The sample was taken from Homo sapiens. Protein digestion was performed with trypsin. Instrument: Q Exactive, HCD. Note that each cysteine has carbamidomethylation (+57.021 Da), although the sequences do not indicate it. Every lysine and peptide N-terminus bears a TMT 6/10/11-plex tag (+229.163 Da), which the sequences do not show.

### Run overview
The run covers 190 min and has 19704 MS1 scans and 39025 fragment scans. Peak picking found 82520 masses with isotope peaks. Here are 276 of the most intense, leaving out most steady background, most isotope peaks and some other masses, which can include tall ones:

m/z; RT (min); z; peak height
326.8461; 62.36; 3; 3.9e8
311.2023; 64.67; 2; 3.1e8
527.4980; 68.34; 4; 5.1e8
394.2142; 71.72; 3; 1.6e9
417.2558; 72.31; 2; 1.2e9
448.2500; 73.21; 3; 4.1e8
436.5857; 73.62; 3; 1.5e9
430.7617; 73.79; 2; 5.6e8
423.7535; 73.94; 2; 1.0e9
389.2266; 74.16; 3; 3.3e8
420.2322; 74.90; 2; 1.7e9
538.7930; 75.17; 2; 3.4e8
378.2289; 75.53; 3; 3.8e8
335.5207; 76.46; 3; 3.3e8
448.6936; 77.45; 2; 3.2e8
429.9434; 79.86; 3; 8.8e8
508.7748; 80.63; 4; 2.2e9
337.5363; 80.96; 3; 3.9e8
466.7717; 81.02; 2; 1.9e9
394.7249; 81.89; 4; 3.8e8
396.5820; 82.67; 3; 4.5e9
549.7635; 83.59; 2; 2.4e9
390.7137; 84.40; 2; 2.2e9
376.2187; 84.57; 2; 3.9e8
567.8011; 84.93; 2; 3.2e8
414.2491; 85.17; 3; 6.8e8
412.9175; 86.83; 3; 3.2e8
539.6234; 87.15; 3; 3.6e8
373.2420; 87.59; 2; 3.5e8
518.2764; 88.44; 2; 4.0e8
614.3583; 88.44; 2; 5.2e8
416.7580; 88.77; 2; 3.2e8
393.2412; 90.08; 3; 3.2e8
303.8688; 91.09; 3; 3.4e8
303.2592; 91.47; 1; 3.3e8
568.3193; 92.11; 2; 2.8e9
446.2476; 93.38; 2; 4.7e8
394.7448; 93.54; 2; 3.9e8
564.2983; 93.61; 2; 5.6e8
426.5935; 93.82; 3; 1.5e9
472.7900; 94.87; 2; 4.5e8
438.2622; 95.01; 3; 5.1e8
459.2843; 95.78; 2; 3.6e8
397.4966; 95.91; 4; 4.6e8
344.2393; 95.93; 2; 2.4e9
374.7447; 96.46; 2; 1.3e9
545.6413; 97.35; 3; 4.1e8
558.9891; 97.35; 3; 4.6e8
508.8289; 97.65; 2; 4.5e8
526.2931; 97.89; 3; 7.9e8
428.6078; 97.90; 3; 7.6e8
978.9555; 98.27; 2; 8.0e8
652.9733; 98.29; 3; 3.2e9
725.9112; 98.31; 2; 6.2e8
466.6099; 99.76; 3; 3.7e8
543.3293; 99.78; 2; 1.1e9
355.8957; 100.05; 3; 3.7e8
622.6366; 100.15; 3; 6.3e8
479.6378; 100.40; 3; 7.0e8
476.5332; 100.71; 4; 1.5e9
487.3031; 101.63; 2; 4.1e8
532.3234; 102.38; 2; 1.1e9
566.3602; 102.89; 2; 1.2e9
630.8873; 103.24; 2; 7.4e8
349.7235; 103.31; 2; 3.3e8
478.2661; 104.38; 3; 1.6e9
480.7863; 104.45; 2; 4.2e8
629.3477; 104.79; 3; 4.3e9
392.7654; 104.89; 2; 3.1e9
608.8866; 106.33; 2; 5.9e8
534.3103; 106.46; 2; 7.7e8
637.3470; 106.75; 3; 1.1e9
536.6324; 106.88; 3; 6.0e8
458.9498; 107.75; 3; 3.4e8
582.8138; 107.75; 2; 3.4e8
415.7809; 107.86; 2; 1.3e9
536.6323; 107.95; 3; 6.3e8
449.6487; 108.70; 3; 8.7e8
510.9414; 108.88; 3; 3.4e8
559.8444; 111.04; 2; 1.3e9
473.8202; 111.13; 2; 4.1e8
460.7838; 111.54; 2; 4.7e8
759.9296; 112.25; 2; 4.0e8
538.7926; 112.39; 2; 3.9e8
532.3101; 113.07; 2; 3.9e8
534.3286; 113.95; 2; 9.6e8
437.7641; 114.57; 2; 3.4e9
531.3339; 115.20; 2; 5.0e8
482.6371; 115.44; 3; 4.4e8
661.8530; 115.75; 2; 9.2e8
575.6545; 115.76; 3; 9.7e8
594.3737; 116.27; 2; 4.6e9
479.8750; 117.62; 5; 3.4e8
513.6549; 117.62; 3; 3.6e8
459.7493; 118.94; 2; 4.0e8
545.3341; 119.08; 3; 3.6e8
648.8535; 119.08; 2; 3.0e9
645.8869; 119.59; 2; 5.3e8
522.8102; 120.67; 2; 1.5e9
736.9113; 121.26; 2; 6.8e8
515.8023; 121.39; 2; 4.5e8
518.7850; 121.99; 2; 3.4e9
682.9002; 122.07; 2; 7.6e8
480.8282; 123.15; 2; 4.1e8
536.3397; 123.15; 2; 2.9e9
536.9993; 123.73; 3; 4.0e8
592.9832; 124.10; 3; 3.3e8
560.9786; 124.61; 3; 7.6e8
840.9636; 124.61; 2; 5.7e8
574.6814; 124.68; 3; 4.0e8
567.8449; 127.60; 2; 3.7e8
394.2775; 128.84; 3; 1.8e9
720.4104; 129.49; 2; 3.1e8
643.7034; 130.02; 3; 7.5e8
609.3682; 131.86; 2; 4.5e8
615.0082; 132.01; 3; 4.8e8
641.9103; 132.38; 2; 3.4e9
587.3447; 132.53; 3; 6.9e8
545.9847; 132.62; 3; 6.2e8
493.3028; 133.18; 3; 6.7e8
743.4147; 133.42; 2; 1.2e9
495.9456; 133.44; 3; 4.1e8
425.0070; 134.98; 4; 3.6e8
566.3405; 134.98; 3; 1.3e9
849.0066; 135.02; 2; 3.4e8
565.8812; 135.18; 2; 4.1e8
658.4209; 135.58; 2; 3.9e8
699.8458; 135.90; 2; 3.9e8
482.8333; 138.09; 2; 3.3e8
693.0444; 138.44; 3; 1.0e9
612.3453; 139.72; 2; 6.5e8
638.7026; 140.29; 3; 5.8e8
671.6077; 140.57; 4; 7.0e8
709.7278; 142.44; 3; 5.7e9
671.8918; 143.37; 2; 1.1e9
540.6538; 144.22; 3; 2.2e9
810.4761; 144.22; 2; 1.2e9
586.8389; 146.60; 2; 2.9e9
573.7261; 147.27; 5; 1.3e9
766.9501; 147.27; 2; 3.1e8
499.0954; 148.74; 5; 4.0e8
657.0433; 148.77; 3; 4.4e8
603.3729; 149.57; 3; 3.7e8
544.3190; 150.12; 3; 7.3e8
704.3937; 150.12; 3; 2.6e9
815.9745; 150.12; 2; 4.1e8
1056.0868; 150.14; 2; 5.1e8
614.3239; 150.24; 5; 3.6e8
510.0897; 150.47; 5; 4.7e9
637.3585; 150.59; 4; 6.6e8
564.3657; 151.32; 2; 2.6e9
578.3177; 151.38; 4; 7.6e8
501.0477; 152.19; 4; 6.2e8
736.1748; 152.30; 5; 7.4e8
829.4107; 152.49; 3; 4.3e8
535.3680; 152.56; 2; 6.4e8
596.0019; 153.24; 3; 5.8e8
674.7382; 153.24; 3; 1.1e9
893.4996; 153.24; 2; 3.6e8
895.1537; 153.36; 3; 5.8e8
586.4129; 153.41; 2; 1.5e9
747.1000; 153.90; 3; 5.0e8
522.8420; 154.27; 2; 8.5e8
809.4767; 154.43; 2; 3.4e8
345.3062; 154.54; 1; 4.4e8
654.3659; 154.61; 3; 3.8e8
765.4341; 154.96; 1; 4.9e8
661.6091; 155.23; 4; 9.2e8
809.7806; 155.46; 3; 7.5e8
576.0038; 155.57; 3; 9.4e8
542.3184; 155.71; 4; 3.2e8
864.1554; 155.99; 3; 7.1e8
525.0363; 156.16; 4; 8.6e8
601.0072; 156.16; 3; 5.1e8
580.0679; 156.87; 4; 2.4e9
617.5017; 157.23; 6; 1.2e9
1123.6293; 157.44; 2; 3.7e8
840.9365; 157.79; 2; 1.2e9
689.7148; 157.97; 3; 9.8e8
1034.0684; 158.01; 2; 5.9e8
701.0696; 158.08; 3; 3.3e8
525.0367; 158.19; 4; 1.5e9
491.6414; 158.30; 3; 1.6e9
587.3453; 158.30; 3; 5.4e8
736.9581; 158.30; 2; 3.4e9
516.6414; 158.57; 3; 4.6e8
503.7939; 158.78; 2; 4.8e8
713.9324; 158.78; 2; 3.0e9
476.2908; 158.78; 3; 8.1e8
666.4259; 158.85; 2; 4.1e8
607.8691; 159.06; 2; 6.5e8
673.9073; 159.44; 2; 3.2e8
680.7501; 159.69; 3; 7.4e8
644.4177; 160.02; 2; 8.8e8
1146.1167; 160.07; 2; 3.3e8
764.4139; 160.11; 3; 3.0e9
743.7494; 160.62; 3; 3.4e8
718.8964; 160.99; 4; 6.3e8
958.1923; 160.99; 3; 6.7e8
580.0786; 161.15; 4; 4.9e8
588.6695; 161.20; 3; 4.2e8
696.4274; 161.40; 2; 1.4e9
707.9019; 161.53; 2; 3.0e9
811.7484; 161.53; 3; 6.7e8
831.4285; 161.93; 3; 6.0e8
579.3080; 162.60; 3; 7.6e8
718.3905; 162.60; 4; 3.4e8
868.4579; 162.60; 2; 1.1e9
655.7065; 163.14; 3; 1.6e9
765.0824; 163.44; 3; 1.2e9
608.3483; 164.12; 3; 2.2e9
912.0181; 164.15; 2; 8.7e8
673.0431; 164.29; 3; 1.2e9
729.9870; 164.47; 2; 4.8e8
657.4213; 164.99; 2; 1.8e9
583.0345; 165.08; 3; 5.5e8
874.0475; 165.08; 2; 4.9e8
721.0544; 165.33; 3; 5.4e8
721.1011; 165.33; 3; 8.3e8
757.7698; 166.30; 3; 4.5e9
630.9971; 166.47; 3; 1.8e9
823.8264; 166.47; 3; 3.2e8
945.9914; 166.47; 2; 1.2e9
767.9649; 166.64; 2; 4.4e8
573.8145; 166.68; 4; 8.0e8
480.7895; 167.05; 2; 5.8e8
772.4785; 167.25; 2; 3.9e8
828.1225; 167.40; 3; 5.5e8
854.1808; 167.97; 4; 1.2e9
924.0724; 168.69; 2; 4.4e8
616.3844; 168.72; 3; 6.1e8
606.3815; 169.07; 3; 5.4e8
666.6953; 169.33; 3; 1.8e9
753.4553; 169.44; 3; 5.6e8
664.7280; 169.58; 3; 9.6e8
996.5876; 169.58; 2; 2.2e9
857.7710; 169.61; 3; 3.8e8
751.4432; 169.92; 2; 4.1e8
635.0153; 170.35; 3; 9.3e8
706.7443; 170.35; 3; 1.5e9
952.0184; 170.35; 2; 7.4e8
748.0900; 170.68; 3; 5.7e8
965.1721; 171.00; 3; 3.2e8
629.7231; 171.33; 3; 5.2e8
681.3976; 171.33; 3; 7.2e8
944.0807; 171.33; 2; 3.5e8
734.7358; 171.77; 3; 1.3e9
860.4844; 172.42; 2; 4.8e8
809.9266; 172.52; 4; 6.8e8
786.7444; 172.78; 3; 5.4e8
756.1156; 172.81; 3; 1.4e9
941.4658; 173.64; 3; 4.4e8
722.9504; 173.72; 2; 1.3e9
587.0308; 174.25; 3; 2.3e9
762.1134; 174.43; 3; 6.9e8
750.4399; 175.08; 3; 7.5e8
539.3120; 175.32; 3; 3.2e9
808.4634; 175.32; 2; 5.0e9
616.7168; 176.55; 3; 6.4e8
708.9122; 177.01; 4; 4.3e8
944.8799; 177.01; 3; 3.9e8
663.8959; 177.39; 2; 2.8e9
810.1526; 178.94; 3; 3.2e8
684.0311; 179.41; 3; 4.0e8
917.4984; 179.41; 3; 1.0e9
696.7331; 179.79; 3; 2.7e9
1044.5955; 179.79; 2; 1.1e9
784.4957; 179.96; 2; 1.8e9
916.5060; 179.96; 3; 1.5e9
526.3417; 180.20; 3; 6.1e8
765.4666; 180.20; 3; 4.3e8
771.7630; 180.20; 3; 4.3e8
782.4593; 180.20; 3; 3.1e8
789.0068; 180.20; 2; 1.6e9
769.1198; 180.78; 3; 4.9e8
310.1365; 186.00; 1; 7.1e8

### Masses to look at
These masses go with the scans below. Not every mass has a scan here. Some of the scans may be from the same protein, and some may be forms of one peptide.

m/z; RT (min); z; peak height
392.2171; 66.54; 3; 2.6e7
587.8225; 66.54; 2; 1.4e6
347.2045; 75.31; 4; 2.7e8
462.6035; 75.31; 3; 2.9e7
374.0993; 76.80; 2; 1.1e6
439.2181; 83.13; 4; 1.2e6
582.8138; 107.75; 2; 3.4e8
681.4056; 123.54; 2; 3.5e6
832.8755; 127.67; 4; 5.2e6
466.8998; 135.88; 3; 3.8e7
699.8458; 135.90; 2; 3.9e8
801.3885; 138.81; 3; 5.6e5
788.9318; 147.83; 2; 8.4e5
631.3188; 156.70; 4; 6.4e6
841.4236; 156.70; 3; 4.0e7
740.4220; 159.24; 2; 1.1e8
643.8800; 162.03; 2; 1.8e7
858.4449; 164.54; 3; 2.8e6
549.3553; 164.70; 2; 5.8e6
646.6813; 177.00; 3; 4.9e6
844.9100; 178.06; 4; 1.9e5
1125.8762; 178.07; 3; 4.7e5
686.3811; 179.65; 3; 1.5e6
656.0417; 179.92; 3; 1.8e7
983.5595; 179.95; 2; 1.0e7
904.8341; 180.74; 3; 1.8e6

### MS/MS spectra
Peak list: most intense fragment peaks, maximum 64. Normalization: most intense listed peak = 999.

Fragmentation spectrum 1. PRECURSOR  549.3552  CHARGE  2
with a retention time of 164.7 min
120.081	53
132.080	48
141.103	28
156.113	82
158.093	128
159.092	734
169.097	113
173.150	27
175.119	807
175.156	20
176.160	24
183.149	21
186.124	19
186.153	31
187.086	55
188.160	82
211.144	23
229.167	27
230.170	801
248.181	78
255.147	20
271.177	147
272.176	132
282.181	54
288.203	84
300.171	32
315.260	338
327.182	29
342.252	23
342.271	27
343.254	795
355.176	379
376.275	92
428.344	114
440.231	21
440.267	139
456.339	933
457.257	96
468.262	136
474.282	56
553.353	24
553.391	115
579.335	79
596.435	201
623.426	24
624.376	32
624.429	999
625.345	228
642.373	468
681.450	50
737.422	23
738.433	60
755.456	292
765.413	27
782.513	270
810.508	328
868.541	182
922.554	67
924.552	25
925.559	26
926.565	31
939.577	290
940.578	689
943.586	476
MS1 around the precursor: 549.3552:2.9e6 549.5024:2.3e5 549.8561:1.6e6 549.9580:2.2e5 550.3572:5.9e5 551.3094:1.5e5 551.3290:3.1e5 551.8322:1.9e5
ID: LLPAWIR - secure
Source protein: Focadhesin (FOCAD, Q5VW36)
Ions assigned: 624.43 [b4] | 456.34 [b2] | 175.12 [y1] | 230.17 [intact tag] | 343.25 [b1] | 159.09 [Imm-W] | 642.37 [y5] | 355.18 [int(PAW)] | 315.26 [a1] | 810.51 [b5] | 755.46 [y6] | 782.51 [a5] | 625.35 [y5-NH3] | 596.44 [a4] | 271.18 [y2-NH3] | 468.26 [int(LPAW)] | 272.18 [int(WI-CO)] | 158.09 [y1-NH3] | 553.39 [b3] | 428.34 [a2] | 169.10 [int(PA)] | 457.26 [y3-NH3] | 288.20 [y2] | 738.43 [y6-NH3] | 474.28 [y3] | 282.18 [int(LPA)] | 300.17 [int(WI)] | 141.10 [int(PA-CO)] | 211.14 [int(LP)] | 183.15 [int(LP-CO)]

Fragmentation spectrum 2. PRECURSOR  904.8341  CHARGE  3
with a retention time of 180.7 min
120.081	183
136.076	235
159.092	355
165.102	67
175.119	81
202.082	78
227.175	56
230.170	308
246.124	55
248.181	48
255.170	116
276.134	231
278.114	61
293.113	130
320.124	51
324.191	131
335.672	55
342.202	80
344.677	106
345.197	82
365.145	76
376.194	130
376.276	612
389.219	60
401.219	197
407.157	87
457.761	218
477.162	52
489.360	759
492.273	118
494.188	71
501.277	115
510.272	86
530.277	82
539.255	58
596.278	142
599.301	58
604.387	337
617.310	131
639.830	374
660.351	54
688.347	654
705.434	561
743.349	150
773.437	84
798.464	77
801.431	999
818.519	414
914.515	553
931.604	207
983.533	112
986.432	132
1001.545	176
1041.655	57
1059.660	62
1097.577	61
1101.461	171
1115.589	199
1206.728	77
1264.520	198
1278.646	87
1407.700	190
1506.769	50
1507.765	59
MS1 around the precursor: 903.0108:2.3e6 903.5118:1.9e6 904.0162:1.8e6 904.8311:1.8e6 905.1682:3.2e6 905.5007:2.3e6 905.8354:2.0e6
ID: DANSALLSNYEVFQLLTDLK - secure
Source protein: DNA-directed RNA polymerase III subunit RPC9 (CRCP, O75575)
Ions assigned: 801.43 [b6] | 489.36 [y2] | 688.35 [b5] | 376.28 [y1] | 705.43 [y4] | 914.52 [b7] | 818.52 [y5] | 604.39 [y3] | 230.17 [intact tag] | 136.08 [Imm-Y] | 276.13 [int(FQ)] | 931.60 [y6] | 1115.59 [b9] | 1407.70 [b11] | 120.08 [Imm-F] | 1001.55 [b8] | 617.31 [b4] | 293.11 [int(YE)] | 983.53 [b8-H2O] | 1278.65 [b10] | 407.16 [int(NYE)] | 773.44 [a6] | 345.20 [b1] | 530.28 [b3] | 202.08 [int(NS)] | 1206.73 [y8] | 365.15 [int(SNY)] | 494.19 [int(SNYE)] | 1059.66 [y7] | 1097.58 [b9-H2O] | 278.11 [int(NY)] | 389.22 [int(FQL)] | 1507.77 [b12 iso1] | 599.30 [b4-H2O] | 1041.66 [y7-H2O] | 227.18 [int(LL)] | 660.35 [a5] | 1506.77 [b12]

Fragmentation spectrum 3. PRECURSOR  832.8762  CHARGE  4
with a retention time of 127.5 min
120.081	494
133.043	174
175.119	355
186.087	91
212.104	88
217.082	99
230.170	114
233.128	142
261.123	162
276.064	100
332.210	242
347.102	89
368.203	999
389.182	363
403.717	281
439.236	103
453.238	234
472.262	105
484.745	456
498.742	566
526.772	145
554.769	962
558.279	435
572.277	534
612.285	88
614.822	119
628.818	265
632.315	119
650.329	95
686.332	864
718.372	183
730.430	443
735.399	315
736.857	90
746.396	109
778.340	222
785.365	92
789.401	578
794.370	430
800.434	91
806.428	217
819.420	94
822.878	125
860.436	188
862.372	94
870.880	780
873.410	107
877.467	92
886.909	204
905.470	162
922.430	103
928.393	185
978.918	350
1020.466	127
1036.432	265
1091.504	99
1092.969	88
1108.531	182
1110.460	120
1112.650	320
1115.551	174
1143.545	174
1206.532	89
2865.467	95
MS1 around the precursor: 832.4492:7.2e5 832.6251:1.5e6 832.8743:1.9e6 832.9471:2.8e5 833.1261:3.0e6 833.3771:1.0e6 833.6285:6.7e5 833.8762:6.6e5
ID: RFSDTCFLDTDGQATCDACAPGYTGRR as its M+1 isotope - secure
Source protein: Basement membrane-specific heparan sulfate proteoglycan core protein (HSPG2, P98160)
Ions assigned: 368.20 [b4^2] | 554.77 [y10^2] | 686.33 [b9^2] | 870.88 [y16^2] | 789.40 [y7-NH3] | 498.74 [b6^2] | 572.28 [b7^2] | 120.08 [Imm-F] | 794.37 [b11^2] | 389.18 [int(APGY)] | 175.12 [y1] | 978.92 [y18^2] | 735.40 [b4] | 403.72 [y7^2] | 1036.43 [y19^2] | 628.82 [b8^2] | 778.34 [y14^2] | 806.43 [y7] | 886.91 [b13^2] | 860.44 [y8-NH3] | 928.39 [y17^2] | 718.37 [b4-NH3] | 1108.53 [y10] | 1115.55 [a7] | 133.04 [Imm-C(cam)] | 1143.55 [b7] | 1020.47 [y9-NH3] | 822.88 [b12^2] | 632.32 [int(PGYTGR)] | 230.17 [intact tag] | 472.26 [y4-NH3] | 922.43 [b14^2] | 439.24 [y8^2] | 276.06 [int(CD)] | 217.08 [int(DT)] | 1091.50 [y10-NH3] | 862.37 [y16-NH3^2] | 819.42 [b5-NH3] | 877.47 [y8] | 785.37 [b11-H2O^2] | 186.09 [int(GQ)] | 736.86 [b10^2] | 347.10 [int(CDA)] | 1206.53 [y11-NH3] | 1092.97 [y20^2] | 612.29 [y11^2]

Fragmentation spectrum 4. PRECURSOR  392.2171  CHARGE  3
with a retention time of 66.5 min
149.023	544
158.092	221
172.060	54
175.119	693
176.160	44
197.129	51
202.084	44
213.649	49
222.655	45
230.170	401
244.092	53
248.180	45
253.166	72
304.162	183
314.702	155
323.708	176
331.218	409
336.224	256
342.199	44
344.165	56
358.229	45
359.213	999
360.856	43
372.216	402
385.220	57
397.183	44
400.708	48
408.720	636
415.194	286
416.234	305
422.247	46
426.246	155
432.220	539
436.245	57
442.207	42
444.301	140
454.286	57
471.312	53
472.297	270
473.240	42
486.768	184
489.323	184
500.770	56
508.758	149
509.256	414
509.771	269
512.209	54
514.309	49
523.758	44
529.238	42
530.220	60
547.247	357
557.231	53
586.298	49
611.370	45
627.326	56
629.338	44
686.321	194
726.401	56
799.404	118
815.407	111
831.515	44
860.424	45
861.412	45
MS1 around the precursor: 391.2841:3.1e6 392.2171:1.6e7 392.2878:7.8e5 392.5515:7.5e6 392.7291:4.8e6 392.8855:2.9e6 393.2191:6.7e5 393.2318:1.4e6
ID: EIRDQER - secure
Source protein: Villin-1 (VIL1, P09327)
Ions assigned: 359.21 [b1] | 175.12 [y1] | 408.72 [y6^2] | 432.22 [y3] | 331.22 [a1] | 372.22 [b4^2] | 230.17 [intact tag] | 547.25 [y4] | 415.19 [y3-NH3] | 472.30 [b2] | 158.09 [y1-NH3] | 686.32 [y5-NH3] | 304.16 [y2] | 314.70 [b3^2] | 444.30 [a2] | 799.40 [y6-NH3] | 530.22 [y4-NH3] | 385.22 [int(IRD)] | 454.29 [b2-H2O] | 436.25 [b5^2] | 500.77 [b6^2] | 726.40 [b4-NH3] | 244.09 [int(DQ)] | 611.37 [b3-NH3] | 529.24 [y4-H2O]

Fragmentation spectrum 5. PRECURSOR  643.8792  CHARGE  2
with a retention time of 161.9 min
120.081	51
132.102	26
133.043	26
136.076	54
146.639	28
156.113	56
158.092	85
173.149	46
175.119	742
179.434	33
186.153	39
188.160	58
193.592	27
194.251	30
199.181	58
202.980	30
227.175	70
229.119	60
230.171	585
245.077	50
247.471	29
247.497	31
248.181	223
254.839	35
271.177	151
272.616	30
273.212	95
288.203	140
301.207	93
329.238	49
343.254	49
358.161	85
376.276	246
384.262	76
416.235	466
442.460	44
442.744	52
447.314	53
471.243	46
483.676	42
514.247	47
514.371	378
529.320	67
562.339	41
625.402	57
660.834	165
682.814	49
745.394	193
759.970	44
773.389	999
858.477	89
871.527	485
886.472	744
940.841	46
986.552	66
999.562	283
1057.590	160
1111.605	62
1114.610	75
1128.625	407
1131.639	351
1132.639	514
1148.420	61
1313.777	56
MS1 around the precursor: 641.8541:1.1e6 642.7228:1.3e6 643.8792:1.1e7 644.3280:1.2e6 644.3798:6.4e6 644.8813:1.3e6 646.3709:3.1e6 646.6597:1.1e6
ID: ADLDELLIR - secure
Source protein: Basement membrane-specific heparan sulfate proteoglycan core protein (HSPG2, P98160)
Ions assigned: 773.39 [b5] | 886.47 [b6] | 175.12 [y1] | 230.17 [intact tag] | 871.53 [y7] | 416.24 [b2] | 514.37 [y4] | 999.56 [b7] | 745.39 [a5] | 271.18 [y2-NH3] | 288.20 [y2] | 273.21 [a1] | 301.21 [b1] | 858.48 [a6] | 358.16 [int(LDE)] | 158.09 [y1-NH3] | 384.26 [y3-NH3] | 227.18 [int(LL)] | 529.32 [b3] | 986.55 [y8] | 229.12 [int(DL)] | 199.18 [int(LL-CO)] | 625.40 [y5-H2O] | 245.08 [int(DE)] | 471.24 [int(LDEL)]

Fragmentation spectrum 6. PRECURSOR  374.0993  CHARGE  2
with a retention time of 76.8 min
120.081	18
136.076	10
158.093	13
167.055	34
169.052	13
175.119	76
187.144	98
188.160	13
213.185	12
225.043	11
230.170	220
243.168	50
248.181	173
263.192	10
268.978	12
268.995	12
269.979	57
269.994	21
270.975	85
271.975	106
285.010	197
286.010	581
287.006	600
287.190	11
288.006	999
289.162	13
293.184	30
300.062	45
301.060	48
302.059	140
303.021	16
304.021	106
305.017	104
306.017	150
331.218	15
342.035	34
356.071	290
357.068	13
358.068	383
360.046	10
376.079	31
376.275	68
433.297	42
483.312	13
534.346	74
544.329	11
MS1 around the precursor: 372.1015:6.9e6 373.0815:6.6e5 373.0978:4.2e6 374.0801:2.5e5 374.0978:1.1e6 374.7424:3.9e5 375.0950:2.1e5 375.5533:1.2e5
ID: no reliable match

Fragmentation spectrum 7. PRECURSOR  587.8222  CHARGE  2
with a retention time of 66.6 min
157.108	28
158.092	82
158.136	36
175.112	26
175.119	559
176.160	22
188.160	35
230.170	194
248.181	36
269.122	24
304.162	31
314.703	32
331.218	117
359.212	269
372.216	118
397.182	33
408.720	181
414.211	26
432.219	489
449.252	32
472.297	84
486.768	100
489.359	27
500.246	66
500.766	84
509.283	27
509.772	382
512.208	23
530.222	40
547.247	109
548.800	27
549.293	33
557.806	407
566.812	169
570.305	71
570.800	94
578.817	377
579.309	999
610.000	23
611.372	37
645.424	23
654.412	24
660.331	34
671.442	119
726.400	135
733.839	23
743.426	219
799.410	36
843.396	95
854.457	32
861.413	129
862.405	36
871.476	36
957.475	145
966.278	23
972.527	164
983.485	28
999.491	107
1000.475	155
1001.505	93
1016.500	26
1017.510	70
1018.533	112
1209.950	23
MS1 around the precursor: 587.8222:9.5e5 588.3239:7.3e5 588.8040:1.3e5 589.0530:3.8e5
The same neutral mass as scan 4, at another charge and at about the same time. Shared peaks include that scan's b2, b4^2, b6^2, y1, y2, y3, y4 and y6^2.
ID: EIRDQER - secure
Source protein: Villin-1 (VIL1, P09327)
Ions assigned: 579.31 [prec-NH3^2] | 175.12 [y1] | 432.22 [y3] | 578.82 [prec-H2O^2] | 359.21 [b1] | 743.43 [b4] | 230.17 [intact tag] | 408.72 [y6^2] | 726.40 [b4-NH3] | 372.22 [b4^2] | 331.22 [a1] | 547.25 [y4] | 472.30 [b2] | 500.77 [b6^2] | 158.09 [y1-NH3] | 530.22 [y4-NH3] | 611.37 [b3-NH3] | 871.48 [b5] | 799.41 [y6-NH3] | 854.46 [b5-NH3] | 304.16 [y2] | 157.11 [y1-H2O] | 414.21 [y3-H2O]

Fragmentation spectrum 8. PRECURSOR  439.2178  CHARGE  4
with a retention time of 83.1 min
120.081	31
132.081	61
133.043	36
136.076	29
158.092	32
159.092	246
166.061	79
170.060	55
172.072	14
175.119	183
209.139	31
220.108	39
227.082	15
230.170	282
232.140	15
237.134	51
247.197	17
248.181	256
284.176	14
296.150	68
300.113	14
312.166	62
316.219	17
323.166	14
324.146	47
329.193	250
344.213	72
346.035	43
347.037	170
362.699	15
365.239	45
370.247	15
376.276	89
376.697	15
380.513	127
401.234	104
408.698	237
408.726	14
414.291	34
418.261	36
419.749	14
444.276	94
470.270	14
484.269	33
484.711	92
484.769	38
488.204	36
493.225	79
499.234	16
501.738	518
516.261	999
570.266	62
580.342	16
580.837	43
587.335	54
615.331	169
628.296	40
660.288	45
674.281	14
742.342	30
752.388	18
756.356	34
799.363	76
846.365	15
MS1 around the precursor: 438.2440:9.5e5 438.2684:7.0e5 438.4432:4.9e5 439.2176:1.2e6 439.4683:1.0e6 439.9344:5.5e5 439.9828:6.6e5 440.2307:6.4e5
ID: NGDVHWGNCRPGR - secure
Source protein: Uncharacterized protein CXorf38 (CXorf38, Q8TB03)
Ions assigned: 516.26 [b3] | 501.74 [y8^2] | 230.17 [intact tag] | 329.19 [y3] | 159.09 [Imm-W] | 408.70 [y7^2] | 175.12 [y1] | 615.33 [b4] | 380.51 [y9^3] | 401.23 [b2] | 493.23 [y8-NH3^2] | 799.36 [y7-NH3] | 344.21 [b1] | 296.15 [int(HW-CO)] | 570.27 [y9^2] | 312.17 [y3-NH3] | 587.34 [a4] | 237.13 [int(VH)] | 324.15 [int(HW)] | 628.30 [y5-NH3] | 133.04 [Imm-C(cam)] | 488.20 [int(GNCR)] | 158.09 [y1-NH3] | 209.14 [int(VH-CO)] | 742.34 [y6-NH3] | 752.39 [b5] | 316.22 [a1] | 499.23 [b3-NH3] | 376.70 [b5^2] | 232.14 [y2] | 172.07 [int(GN)] | 323.17 [y5^2]

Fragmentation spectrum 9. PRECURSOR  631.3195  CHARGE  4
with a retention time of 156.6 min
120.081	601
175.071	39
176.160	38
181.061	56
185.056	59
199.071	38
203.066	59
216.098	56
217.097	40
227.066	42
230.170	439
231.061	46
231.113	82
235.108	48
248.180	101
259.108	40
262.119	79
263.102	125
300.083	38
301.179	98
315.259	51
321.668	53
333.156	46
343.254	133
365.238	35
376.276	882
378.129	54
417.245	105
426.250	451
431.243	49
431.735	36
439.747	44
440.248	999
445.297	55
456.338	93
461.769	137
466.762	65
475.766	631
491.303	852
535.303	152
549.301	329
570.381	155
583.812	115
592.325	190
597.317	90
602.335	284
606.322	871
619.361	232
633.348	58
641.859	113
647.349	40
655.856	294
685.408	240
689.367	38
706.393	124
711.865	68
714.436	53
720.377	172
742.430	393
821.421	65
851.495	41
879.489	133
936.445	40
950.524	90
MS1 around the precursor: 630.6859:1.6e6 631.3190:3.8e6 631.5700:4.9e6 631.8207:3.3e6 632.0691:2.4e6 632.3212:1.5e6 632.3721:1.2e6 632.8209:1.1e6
ID: ILNN[+0.9840]GHAFNVEFDDSQDK - secure
Source protein: Carbonic anhydrase 2 (CA2, P00918)
Ions assigned: 440.25 [b6^2] | 376.28 [y1] | 606.32 [b9^2] | 491.30 [y2] | 475.77 [b7^2] | 120.08 [Imm-F] | 230.17 [intact tag] | 742.43 [b5] | 549.30 [b8^2] | 655.86 [b10^2] | 602.34 [y3-NH3] | 685.41 [b4] | 619.36 [y3] | 720.38 [b11^2] | 570.38 [b3] | 343.25 [b1] | 879.49 [b6] | 263.10 [int(FD)] | 706.39 [y4] | 301.18 [y3-H2O^2] | 456.34 [b2] | 950.52 [b7] | 597.32 [b9-H2O^2] | 262.12 [int(FN)] | 711.87 [b11-NH3^2] | 821.42 [y5] | 466.76 [b7-H2O^2] | 203.07 [int(DS)] | 185.06 [int(DS-H2O)] | 216.10 [int(SQ)] | 378.13 [int(FDD)] | 714.44 [a5] | 315.26 [a1] | 431.24 [b6-H2O^2] | 235.11 [int(FD-CO)] | 333.16 [int(AFN)] | 231.06 [int(DD)] | 851.50 [a6] | 647.35 [b10-NH3^2] | 936.45 [y6] | 175.07 [int(DS-CO)] | 689.37 [y4-NH3] | 431.74 [b6-NH3^2]

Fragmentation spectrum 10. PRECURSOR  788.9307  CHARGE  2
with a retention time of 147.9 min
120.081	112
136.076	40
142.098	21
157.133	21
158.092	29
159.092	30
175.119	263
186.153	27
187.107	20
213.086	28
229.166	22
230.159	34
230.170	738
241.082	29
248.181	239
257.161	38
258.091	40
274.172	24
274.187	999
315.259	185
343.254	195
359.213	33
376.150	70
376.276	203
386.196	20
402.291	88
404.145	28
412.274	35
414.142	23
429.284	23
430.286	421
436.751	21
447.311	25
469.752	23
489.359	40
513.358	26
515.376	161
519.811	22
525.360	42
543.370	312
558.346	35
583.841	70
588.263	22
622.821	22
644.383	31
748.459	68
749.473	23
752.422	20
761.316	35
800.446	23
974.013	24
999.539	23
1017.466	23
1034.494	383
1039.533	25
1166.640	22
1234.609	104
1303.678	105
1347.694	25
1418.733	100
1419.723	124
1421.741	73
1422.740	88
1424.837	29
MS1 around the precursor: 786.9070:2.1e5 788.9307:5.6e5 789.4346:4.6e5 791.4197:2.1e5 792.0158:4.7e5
ID: LSIPCSSITDVR - secure
Source protein: SH2B adapter protein 1 (SH2B1, Q9NRF2)
Ions assigned: 274.19 [y2] | 230.17 [intact tag] | 430.29 [b2] | 1034.49 [y9] | 543.37 [b3] | 175.12 [y1] | 343.25 [b1] | 315.26 [a1] | 515.38 [a3] | 1303.68 [b10] | 1234.61 [y11] | 402.29 [a2] | 525.36 [b3-H2O] | 258.09 [int(PC)] | 257.16 [y2-NH3] | 412.27 [b2-H2O] | 158.09 [y1-NH3] | 1017.47 [y9-NH3] | 800.45 [b5]

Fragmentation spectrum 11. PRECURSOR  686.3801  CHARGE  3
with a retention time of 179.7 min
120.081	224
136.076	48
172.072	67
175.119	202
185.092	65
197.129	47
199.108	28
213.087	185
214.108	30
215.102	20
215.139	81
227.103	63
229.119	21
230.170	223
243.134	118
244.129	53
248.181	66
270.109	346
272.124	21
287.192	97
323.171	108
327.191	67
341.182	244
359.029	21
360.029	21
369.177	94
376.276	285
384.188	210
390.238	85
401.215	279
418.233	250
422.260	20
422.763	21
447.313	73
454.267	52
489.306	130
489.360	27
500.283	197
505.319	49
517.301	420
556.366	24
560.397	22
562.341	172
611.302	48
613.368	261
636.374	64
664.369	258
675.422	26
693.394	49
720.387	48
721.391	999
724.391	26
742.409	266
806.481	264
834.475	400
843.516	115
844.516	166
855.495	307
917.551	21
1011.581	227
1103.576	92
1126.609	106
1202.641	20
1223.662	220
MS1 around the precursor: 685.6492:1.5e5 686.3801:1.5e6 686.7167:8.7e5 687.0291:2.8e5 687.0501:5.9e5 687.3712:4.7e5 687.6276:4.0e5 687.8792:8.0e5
ID: GMVFGIPDGVLELVPQ[+0.9840]R - secure
Source protein: Basement membrane-specific heparan sulfate proteoglycan core protein (HSPG2, P98160)
Ions assigned: 721.39 [b5] | 517.30 [b3] | 834.48 [b6] | 270.11 [int(PDG)] | 855.50 [y7] | 401.22 [y3] | 742.41 [y6] | 806.48 [a6] | 613.37 [y5] | 664.37 [b4] | 418.23 [b2] | 1011.58 [y9] | 120.08 [Imm-F] | 230.17 [intact tag] | 1223.66 [y11] | 384.19 [y3-NH3] | 175.12 [y1] | 500.28 [y4] | 213.09 [int(PD)] | 489.31 [a3] | 243.13 [int(LE)] | 1126.61 [y10] | 287.19 [b1] | 369.18 [int(PDGV)] | 1103.58 [b9] | 390.24 [a2] | 215.14 [int(LE-CO)] | 185.09 [int(PD-CO)] | 636.37 [a4] | 227.10 [int(PQ[+0.9840])] | 693.39 [a5] | 611.30 [int(PDGVLE)] | 197.13 [int(VP)] | 199.11 [int(PQ[+0.9840]-CO)] | 272.12 [int(DGV)] | 1202.64 [b10]

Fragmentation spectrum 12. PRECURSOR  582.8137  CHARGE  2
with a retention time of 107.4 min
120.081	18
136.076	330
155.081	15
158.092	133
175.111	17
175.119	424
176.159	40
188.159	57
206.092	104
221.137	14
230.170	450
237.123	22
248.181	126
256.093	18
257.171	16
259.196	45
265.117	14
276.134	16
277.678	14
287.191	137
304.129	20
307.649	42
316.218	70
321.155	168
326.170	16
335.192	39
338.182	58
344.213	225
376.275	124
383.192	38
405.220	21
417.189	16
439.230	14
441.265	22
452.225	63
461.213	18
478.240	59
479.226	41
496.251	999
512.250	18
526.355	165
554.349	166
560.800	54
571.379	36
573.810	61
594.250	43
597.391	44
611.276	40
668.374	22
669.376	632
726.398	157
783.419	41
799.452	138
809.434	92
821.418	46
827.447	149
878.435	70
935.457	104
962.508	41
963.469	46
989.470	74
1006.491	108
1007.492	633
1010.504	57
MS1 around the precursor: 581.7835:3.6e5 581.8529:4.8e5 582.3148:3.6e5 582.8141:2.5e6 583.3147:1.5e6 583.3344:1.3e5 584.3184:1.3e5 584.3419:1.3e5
ID: GGPLDGTYR - secure
Source protein: Carbonic anhydrase 2 (CA2, P00918)
Ions assigned: 496.25 [y4] | 669.38 [b5] | 230.17 [intact tag] | 175.12 [y1] | 136.08 [Imm-Y] | 344.21 [b2] | 321.16 [y2-NH3] | 554.35 [b4] | 526.36 [a4] | 726.40 [b6] | 827.45 [b7] | 799.45 [a7] | 287.19 [b1] | 158.09 [y1-NH3] | 809.43 [b7-H2O] | 878.44 [y8] | 316.22 [a2] | 573.81 [prec-H2O^2] | 478.24 [y4-H2O] | 338.18 [y2] | 821.42 [y7] | 259.20 [a1] | 594.25 [y5-NH3] | 479.23 [y4-NH3] | 611.28 [y5] | 383.19 [int(GPLD)] | 237.12 [int(TY-CO)] | 441.27 [b3] | 326.17 [int(PLD)] | 155.08 [int(GP)] | 439.23 [y3] | 265.12 [int(TY)]

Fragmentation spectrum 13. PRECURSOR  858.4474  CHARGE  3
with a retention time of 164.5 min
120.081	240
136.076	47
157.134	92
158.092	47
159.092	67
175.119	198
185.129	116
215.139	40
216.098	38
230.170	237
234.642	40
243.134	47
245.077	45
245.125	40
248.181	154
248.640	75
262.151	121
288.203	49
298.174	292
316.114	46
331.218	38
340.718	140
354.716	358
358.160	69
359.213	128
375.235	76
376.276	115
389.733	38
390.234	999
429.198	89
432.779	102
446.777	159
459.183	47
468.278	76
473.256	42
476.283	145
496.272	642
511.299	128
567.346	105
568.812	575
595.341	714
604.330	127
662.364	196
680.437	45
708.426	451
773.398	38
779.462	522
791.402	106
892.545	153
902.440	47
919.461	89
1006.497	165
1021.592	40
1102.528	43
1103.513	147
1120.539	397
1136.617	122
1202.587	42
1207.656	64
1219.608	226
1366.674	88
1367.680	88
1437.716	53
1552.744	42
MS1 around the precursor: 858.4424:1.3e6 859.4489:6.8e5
ID: EHVIAIEDAFVNSQEWTLSR - secure
Source protein: Arf-GAP with GTPase, ANK repeat and PH domain-containing protein 1 (AGAP1, Q9UPQ3)
Ions assigned: 390.23 [b5^2] | 595.34 [b3] | 496.27 [b2] | 568.81 [b8^2] | 779.46 [b5] | 708.43 [b4] | 1120.54 [y9] | 354.72 [b4^2] | 298.17 [b3^2] | 120.08 [Imm-F] | 230.17 [intact tag] | 1219.61 [y10] | 175.12 [y1] | 662.36 [y5] | 1006.50 [y8] | 446.78 [b6^2] | 892.55 [b6] | 1103.51 [y9-NH3] | 476.28 [y4] | 359.21 [b1] | 511.30 [b7^2] | 604.33 [b9^2] | 1136.62 [b8] | 262.15 [y2] | 185.13 [int(IA)] | 791.40 [y6] | 567.35 [a3] | 157.13 [int(IA-CO)] | 919.46 [y7] | 429.20 [int(AIED)] | 1366.67 [y11] | 1367.68 [y11 iso1] | 468.28 [a2] | 375.24 [y3] | 248.64 [b2^2] | 358.16 [int(IED)] | 159.09 [Imm-W] | 1207.66 [b9] | 1437.72 [y12] | 243.13 [int(IE)] | 158.09 [y1-NH3] | 459.18 [int(NSQE)] | 902.44 [y7-NH3] | 316.11 [int(EDA)] | 245.08 [int(ED)] | 1102.53 [y9-H2O] | 1552.74 [y13] | 1202.59 [y10-NH3] | 215.14 [int(TL)] | 245.13 [y2-NH3] | 1021.59 [b7] | 216.10 [int(SQ)] | 331.22 [a1] | 773.40 [y6-H2O]

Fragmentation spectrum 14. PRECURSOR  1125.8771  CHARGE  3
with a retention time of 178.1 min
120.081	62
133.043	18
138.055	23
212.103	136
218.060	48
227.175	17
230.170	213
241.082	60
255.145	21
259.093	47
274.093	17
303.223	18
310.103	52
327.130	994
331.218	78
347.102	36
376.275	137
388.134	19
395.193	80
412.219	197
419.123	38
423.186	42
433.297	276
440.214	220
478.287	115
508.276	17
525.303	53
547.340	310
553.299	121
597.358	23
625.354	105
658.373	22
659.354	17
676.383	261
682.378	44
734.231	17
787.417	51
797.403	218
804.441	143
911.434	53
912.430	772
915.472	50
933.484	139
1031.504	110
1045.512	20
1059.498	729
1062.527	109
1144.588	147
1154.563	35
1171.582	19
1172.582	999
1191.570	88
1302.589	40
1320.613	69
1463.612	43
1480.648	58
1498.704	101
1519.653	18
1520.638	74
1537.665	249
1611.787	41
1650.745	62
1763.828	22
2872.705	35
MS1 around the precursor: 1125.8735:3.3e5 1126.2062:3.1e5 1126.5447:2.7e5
ID: TFFGDDFIPNDILIGCEEEEQENGK as its M+1 isotope - secure
Source protein: DNA mismatch repair protein Msh6 (MSH6, P52701)
Ions assigned: 1172.58 [b8] | 327.13 [int(PND)] | 912.43 [b6] | 1059.50 [b7] | 547.34 [y3] | 433.30 [y2] | 676.38 [y4] | 1537.67 [y11] | 440.21 [int(IPND)] | 797.40 [b5] | 230.17 [intact tag] | 1144.59 [a8] | 804.44 [y5] | 933.48 [y6] | 376.28 [y1] | 212.10 [int(PN)] | 553.30 [int(PNDIL)] | 478.29 [b2] | 1031.50 [a7] | 1062.53 [y7] | 625.35 [b3] | 1498.70 [b11] | 1191.57 [y8] | 331.22 [b1] | 1520.64 [y11-NH3] | 1320.61 [y9] | 1650.75 [y12] | 120.08 [Imm-F] | 241.08 [int(EE-H2O)] | 1480.65 [y10] | 787.42 [y5-NH3] | 915.47 [y6-H2O] | 218.06 [int(GC)] | 259.09 [int(EE)] | 682.38 [b4] | 1463.61 [y10-NH3] | 1611.79 [b12] | 419.12 [int(CEE)] | 347.10 [int(GCE)] | 1154.56 [b8-H2O] | 597.36 [a3] | 1763.83 [y13] | 658.37 [y4-H2O] | 388.13 [int(EEE)] | 303.22 [a1] | 1519.65 [y11-H2O] | 133.04 [Imm-C(cam)] | 227.18 [int(IL)] | 659.35 [y4-NH3]

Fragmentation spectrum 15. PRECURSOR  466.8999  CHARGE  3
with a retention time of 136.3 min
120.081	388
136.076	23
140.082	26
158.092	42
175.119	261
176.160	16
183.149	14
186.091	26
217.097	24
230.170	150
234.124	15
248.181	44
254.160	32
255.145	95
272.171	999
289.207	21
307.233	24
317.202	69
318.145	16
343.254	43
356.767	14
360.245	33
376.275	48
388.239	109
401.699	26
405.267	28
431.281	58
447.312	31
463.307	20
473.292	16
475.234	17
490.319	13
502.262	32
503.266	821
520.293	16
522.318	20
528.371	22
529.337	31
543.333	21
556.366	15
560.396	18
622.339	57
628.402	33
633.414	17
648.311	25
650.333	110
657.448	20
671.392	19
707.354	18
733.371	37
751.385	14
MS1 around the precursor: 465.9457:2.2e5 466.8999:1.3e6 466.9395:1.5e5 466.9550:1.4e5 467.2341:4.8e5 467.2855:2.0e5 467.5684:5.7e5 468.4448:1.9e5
ID: SADFTNFDPR - secure
Source protein: Carbonic anhydrase 2 (CA2, P00918)
Ions assigned: 272.17 [y2] | 503.27 [b3] | 120.08 [Imm-F] | 175.12 [y1] | 230.17 [intact tag] | 650.33 [b4] | 388.24 [b2] | 255.15 [y2-NH3] | 317.20 [b1] | 622.34 [a4] | 158.09 [y1-NH3] | 733.37 [b5-H2O] | 360.25 [a2] | 254.16 [y2-H2O] | 648.31 [y5] | 289.21 [a1] | 751.39 [b5]

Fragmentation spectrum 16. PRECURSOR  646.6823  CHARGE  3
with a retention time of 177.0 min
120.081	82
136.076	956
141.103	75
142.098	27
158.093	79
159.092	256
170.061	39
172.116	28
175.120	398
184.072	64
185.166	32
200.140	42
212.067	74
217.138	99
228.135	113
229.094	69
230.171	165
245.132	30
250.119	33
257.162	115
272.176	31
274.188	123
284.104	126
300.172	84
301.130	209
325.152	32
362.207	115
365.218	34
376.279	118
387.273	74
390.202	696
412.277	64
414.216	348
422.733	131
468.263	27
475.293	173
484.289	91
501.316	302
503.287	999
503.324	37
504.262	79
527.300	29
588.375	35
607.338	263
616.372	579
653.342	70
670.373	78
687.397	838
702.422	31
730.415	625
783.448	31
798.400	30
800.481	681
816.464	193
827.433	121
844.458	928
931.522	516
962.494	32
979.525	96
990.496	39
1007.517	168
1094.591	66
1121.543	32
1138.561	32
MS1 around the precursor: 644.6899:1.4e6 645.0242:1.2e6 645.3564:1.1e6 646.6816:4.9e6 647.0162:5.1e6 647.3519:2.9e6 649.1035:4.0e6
ID: CLLNNYMIWNLVR - secure
Source protein: Endothelin-converting enzyme 1 (ECE1, P42892)
Ions assigned: 503.29 [b2] | 136.08 [Imm-Y] | 844.46 [b5] | 687.40 [y5] | 390.20 [b1] | 800.48 [y6] | 730.42 [b4] | 616.37 [b3] | 931.52 [y7] | 175.12 [y1] | 414.22 [int(IWN)] | 501.32 [y4] | 159.09 [Imm-W] | 301.13 [int(WN)] | 816.46 [a5] | 475.29 [a2] | 1007.52 [b6] | 230.17 [intact tag] | 274.19 [y2] | 827.43 [b5-NH3] | 257.16 [y2-NH3] | 362.21 [a1] | 228.14 [int(LN)] | 217.14 [int(MI-CO)] | 979.53 [a6] | 484.29 [y4-NH3] | 300.17 [int(IW)] | 158.09 [y1-NH3] | 670.37 [y5-NH3] | 387.27 [y3] | 229.09 [int(NN)] | 1094.59 [y8] | 200.14 [int(LN-CO)] | 990.50 [b6-NH3] | 588.38 [a3] | 1138.56 [b7] | 1121.54 [b7-NH3] | 783.45 [y6-NH3] | 272.18 [int(IW-CO)] | 702.42 [a4] | 245.13 [int(MI)] | 527.30 [int(IWNL)]

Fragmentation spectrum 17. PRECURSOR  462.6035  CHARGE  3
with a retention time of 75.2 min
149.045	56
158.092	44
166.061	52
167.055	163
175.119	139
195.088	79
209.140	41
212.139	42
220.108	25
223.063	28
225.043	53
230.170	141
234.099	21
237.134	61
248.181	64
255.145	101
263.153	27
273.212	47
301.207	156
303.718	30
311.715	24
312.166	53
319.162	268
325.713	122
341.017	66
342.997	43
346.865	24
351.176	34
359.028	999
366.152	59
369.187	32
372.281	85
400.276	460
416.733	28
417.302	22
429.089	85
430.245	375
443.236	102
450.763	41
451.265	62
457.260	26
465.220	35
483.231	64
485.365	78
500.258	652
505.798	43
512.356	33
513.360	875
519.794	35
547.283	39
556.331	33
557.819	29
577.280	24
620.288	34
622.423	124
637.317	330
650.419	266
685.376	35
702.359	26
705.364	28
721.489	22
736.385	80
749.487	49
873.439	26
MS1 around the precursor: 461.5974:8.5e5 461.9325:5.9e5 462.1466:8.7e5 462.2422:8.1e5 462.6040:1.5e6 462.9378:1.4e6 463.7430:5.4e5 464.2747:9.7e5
ID: AVLHVHGGGGPR - secure
Source protein: Basement membrane-specific heparan sulfate proteoglycan core protein (HSPG2, P98160)
Ions assigned: 513.36 [b3] | 500.26 [y6] | 400.28 [b2] | 637.32 [y7] | 319.16 [y7^2] | 650.42 [b4] | 301.21 [b1] | 230.17 [intact tag] | 175.12 [y1] | 622.42 [a4] | 325.71 [b4^2] | 443.24 [y5] | 255.15 [y2-NH3] | 372.28 [a2] | 736.39 [y8] | 195.09 [int(HG)] | 485.37 [a3] | 483.23 [y6-NH3] | 237.13 [int(HV)] | 312.17 [y3-NH3] | 749.49 [b5] | 273.21 [a1] | 158.09 [y1-NH3] | 209.14 [int(HV-CO)] | 351.18 [int(VHGG)] | 620.29 [y7-NH3] | 369.19 [y4-NH3] | 557.82 [b10^2] | 873.44 [y9] | 721.49 [a5]

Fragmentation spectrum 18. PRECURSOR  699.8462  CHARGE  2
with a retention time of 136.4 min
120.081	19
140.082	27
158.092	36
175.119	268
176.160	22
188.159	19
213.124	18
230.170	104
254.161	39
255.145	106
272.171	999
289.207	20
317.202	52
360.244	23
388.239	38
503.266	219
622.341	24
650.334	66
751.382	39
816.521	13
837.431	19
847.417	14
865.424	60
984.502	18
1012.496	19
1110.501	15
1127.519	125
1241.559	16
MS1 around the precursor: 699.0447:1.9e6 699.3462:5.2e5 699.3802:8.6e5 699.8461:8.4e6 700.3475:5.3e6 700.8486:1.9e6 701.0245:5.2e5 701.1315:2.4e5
The same neutral mass as scan 15, at another charge and at about the same time. Recurring here: that scan's b1, b2, b3, b4, b5, y1 and y2.
ID: SADFTNFDPR - secure
Source protein: Carbonic anhydrase 2 (CA2, P00918)
Ions assigned: 272.17 [y2] | 175.12 [y1] | 503.27 [b3] | 1127.52 [b8] | 255.15 [y2-NH3] | 230.17 [intact tag] | 650.33 [b4] | 865.42 [b6] | 317.20 [b1] | 254.16 [y2-H2O] | 751.38 [b5] | 388.24 [b2] | 158.09 [y1-NH3] | 622.34 [a4] | 360.24 [a2] | 289.21 [a1] | 837.43 [a6] | 120.08 [Imm-F] | 1012.50 [b7] | 984.50 [a7] | 1110.50 [b8-NH3] | 847.42 [b6-H2O]

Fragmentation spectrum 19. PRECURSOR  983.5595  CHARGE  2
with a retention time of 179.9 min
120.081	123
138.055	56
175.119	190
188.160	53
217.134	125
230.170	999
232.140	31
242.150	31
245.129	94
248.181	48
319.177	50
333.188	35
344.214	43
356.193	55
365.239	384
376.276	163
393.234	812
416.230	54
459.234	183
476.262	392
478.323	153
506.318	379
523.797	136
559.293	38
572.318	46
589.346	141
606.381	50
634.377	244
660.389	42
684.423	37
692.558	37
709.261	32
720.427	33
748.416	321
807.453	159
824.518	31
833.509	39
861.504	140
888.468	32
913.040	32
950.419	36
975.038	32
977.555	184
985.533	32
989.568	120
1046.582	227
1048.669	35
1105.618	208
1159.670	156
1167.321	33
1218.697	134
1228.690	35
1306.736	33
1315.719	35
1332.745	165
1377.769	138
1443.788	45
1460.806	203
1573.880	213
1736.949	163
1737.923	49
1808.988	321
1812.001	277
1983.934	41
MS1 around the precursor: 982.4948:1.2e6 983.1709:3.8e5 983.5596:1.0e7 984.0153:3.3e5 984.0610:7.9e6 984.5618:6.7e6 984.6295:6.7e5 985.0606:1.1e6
ID: YIQNLQGLFALPFGR - secure
Source protein: E3 ubiquitin-protein ligase TRIP12 (TRIP12, Q14669)
Ions assigned: 230.17 [intact tag] | 393.23 [b1] | 476.26 [y4] | 365.24 [a1] | 506.32 [b2] | 748.42 [b4] | 634.38 [b3] | 1046.58 [b7] | 1573.88 [y14] | 1105.62 [y10] | 1460.81 [y13] | 175.12 [y1] | 977.56 [y9] | 459.23 [y4-NH3] | 1332.75 [y12] | 807.45 [y7] | 1159.67 [b8] | 478.32 [a2] | 589.35 [y5] | 861.50 [b5] | 1377.77 [b10] | 1218.70 [y11] | 217.13 [int(PF-CO)] | 120.08 [Imm-F] | 989.57 [b6] | 245.13 [int(PF)] | 356.19 [int(IQN)] | 606.38 [a3] | 572.32 [y5-NH3] | 1443.79 [y13-NH3] | 660.39 [y6] | 833.51 [a5] | 1315.72 [y12-NH3] | 720.43 [a4] | 1306.74 [b9] | 975.04 [prec-NH3^2] | 242.15 [int(IQ)] | 232.14 [y2]

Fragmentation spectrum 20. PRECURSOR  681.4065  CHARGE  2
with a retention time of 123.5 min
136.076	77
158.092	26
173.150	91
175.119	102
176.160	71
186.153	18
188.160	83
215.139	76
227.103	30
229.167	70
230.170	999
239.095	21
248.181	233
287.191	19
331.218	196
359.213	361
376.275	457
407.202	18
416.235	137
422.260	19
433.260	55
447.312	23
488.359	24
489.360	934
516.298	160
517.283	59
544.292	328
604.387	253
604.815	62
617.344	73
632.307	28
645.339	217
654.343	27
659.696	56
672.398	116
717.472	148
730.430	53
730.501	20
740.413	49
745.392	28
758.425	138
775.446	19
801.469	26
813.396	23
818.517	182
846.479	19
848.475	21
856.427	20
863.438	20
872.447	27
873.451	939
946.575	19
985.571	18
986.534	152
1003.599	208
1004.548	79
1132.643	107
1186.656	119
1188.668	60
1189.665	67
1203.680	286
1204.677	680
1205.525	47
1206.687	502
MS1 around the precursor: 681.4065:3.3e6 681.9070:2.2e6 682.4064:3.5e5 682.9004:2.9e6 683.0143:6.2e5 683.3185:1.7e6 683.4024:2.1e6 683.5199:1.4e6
ID: EGQTLDLK - secure
Source protein: Basement membrane-specific heparan sulfate proteoglycan core protein (HSPG2, P98160)
Ions assigned: 230.17 [intact tag] | 873.45 [b6] | 489.36 [y2] | 376.28 [y1] | 359.21 [b1] | 544.29 [b3] | 604.39 [y3] | 645.34 [b4] | 1003.60 [y7] | 331.22 [a1] | 818.52 [y5] | 516.30 [a3] | 986.53 [b7] | 717.47 [y4] | 758.43 [b5] | 416.24 [b2] | 672.40 [prec-H2O^2] | 215.14 [int(TL)] | 617.34 [a4] | 730.43 [a5] | 740.41 [b5-H2O] | 856.43 [b6-NH3] | 946.58 [y6]

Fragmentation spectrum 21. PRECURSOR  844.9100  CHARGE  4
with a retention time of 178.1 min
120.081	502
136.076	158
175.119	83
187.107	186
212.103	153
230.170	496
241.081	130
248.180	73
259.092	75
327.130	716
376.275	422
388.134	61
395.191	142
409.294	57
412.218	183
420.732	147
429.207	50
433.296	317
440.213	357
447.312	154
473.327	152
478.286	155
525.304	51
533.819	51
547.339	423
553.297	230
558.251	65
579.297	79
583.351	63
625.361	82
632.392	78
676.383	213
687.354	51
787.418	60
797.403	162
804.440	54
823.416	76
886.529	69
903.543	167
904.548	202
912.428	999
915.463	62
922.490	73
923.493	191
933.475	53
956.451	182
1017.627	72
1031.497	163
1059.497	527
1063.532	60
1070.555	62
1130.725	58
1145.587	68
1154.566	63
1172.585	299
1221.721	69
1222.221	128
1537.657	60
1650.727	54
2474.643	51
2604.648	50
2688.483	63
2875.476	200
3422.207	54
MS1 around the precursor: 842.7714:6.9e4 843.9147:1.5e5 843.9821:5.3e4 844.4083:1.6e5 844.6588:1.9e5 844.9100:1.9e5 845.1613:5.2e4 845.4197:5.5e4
ID: TFFGDDFIPNDILIGCEEEEQENGK as its M+2 isotope - probable
Source protein: DNA mismatch repair protein Msh6 (MSH6, P52701)
Ions assigned: 912.43 [b6] | 327.13 [int(PND)] | 1059.50 [b7] | 120.08 [Imm-F] | 230.17 [intact tag] | 547.34 [y3] | 376.28 [y1] | 440.21 [int(IPND)] | 433.30 [y2] | 1172.59 [b8] | 553.30 [int(PNDIL)] | 676.38 [y4] | 1031.50 [a7] | 797.40 [b5] | 478.29 [b2] | 212.10 [int(PN)] | 241.08 [int(EE-H2O)] | 259.09 [int(EE)] | 1154.57 [b8-H2O] | 388.13 [int(EEE)] | 1537.66 [y11] | 787.42 [y5-NH3] | 804.44 [y5] | 933.48 [y6]

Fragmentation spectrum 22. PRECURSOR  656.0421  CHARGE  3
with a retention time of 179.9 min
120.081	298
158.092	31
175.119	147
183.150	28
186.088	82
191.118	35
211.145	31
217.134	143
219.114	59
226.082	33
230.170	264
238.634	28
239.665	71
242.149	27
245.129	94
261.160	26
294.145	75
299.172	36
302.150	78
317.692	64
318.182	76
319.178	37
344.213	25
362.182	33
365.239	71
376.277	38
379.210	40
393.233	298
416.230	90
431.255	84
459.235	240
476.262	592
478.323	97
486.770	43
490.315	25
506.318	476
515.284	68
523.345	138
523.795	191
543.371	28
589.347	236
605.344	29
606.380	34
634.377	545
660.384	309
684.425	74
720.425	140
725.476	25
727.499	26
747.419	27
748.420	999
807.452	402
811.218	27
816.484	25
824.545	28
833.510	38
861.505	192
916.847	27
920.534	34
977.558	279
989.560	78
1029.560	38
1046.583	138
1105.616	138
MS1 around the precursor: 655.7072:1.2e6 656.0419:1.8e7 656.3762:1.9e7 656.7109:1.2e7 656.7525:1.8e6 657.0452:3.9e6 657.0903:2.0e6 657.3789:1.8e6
The same neutral mass as scan 19, at another charge and at about the same time. The peaks in common include scan 19's b7, y1, y4, y5, y6, y7, y9 and y10.
ID: YIQNLQGLFALPFGR - secure
Source protein: E3 ubiquitin-protein ligase TRIP12 (TRIP12, Q14669)
Ions assigned: 748.42 [b4] | 476.26 [y4] | 634.38 [b3] | 506.32 [b2] | 807.45 [y7] | 660.38 [y6] | 120.08 [Imm-F] | 393.23 [b1] | 977.56 [y9] | 230.17 [intact tag] | 459.24 [y4-NH3] | 589.35 [y5] | 861.51 [b5] | 175.12 [y1] | 217.13 [int(PF-CO)] | 720.43 [a4] | 1046.58 [b7] | 1105.62 [y10] | 478.32 [a2] | 245.13 [int(PF)] | 186.09 [int(QG)] | 989.56 [b6] | 302.15 [int(PFG)] | 318.18 [int(GLF)] | 365.24 [a1] | 219.11 [int(FA)] | 379.21 [y3] | 833.51 [a5] | 1029.56 [b7-NH3] | 299.17 [int(LQG)] | 191.12 [int(FA-CO)] | 920.53 [y8] | 606.38 [a3] | 362.18 [y3-NH3] | 158.09 [y1-NH3] | 211.15 [int(LP)] | 183.15 [int(LP-CO)] | 238.63 [y4^2] | 242.15 [int(IQ)] | 261.16 [int(LF)]

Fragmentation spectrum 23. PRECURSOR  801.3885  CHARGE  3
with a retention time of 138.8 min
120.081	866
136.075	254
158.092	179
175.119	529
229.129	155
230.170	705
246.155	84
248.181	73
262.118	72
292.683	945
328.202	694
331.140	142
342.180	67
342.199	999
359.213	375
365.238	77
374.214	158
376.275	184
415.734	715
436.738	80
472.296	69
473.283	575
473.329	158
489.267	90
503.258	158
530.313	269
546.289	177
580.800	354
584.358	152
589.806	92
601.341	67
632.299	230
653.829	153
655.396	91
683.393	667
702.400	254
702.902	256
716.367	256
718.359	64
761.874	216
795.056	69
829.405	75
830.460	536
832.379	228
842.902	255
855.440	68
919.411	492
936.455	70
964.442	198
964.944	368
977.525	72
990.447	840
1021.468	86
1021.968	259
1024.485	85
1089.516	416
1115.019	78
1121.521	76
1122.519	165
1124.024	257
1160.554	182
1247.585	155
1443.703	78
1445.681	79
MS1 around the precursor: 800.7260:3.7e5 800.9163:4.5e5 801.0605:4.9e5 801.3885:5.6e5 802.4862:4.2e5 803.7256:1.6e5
ID: EAM[+15.9949]VAFFNSAVASAEEEQAR - secure
Source protein: Golgin subfamily A member 2 (GOLGA2, Q08379)
Ions assigned: 120.08 [Imm-F] | 990.45 [y9] | 230.17 [intact tag] | 683.39 [b5-CH4SO] | 830.46 [b6-CH4SO] | 175.12 [y1] | 919.41 [y8] | 1089.52 [y10] | 359.21 [b1] | 632.30 [y5] | 832.38 [y7] | 1160.55 [y11] | 158.09 [y1-NH3] | 503.26 [y4] | 374.21 [y3] | 229.13 [y2-NH3] | 1247.59 [y12] | 246.16 [y2] | 977.53 [b7-CH4SO]

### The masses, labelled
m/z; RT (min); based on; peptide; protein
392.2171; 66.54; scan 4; EIRDQER; VIL1
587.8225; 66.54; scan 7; EIRDQER; VIL1
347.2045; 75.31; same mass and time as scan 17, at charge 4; AVLHVHGGGGPR; HSPG2
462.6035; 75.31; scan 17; AVLHVHGGGGPR; HSPG2
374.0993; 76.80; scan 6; unlabelled; -
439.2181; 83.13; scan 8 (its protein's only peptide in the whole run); NGDVHWGNCRPGR; CXorf38 (rests on one peptide)
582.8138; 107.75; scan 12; GGPLDGTYR; CA2
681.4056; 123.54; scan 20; EGQTLDLK; HSPG2
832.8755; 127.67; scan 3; RFSDTCFLDTDGQATCDACAPGYTGRR as its M+1 isotope; HSPG2
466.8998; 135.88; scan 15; SADFTNFDPR; CA2
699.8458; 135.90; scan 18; SADFTNFDPR; CA2
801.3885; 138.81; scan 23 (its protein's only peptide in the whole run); EAM[+15.9949]VAFFNSAVASAEEEQAR; GOLGA2 (rests on one peptide)
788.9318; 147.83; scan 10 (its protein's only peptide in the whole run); LSIPCSSITDVR; SH2B1 (rests on one peptide)
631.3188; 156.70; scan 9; ILNN[+0.9840]GHAFNVEFDDSQDK; CA2
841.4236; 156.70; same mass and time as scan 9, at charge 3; ILNN[+0.9840]GHAFNVEFDDSQDK; CA2
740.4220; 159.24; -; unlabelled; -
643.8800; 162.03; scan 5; ADLDELLIR; HSPG2
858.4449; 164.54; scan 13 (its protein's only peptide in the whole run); EHVIAIEDAFVNSQEWTLSR; AGAP1 (rests on one peptide)
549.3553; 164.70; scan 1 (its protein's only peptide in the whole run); LLPAWIR; FOCAD (rests on one peptide)
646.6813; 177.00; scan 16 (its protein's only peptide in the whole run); CLLNNYMIWNLVR; ECE1 (rests on one peptide)
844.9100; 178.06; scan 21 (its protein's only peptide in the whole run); TFFGDDFIPNDILIGCEEEEQENGK as its M+2 isotope; MSH6 (rests on one peptide)
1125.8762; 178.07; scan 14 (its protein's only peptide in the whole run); TFFGDDFIPNDILIGCEEEEQENGK as its M+1 isotope; MSH6 (rests on one peptide)
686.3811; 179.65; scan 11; GMVFGIPDGVLELVPQ[+0.9840]R; HSPG2
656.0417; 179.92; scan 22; YIQNLQGLFALPFGR; TRIP12
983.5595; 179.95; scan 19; YIQNLQGLFALPFGR; TRIP12
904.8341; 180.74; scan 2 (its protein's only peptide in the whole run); DANSALLSNYEVFQLLTDLK; CRCP (rests on one peptide)

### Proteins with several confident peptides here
- Scans 3, 5, 11, 17 and 20: 5 peptides of Basement membrane-specific heparan sulfate proteoglycan core protein (HSPG2, P98160). These scans cover residues 486-502, 824-850, 1486-1494, 1946-1957 and 2840-2847 of its 4391 residues.
- Scans 9, 12, 15 and 18: 3 peptides of Carbonic anhydrase 2 (CA2, P00918). These scans cover residues 59-76, 81-89 and 172-181 of its 260 residues.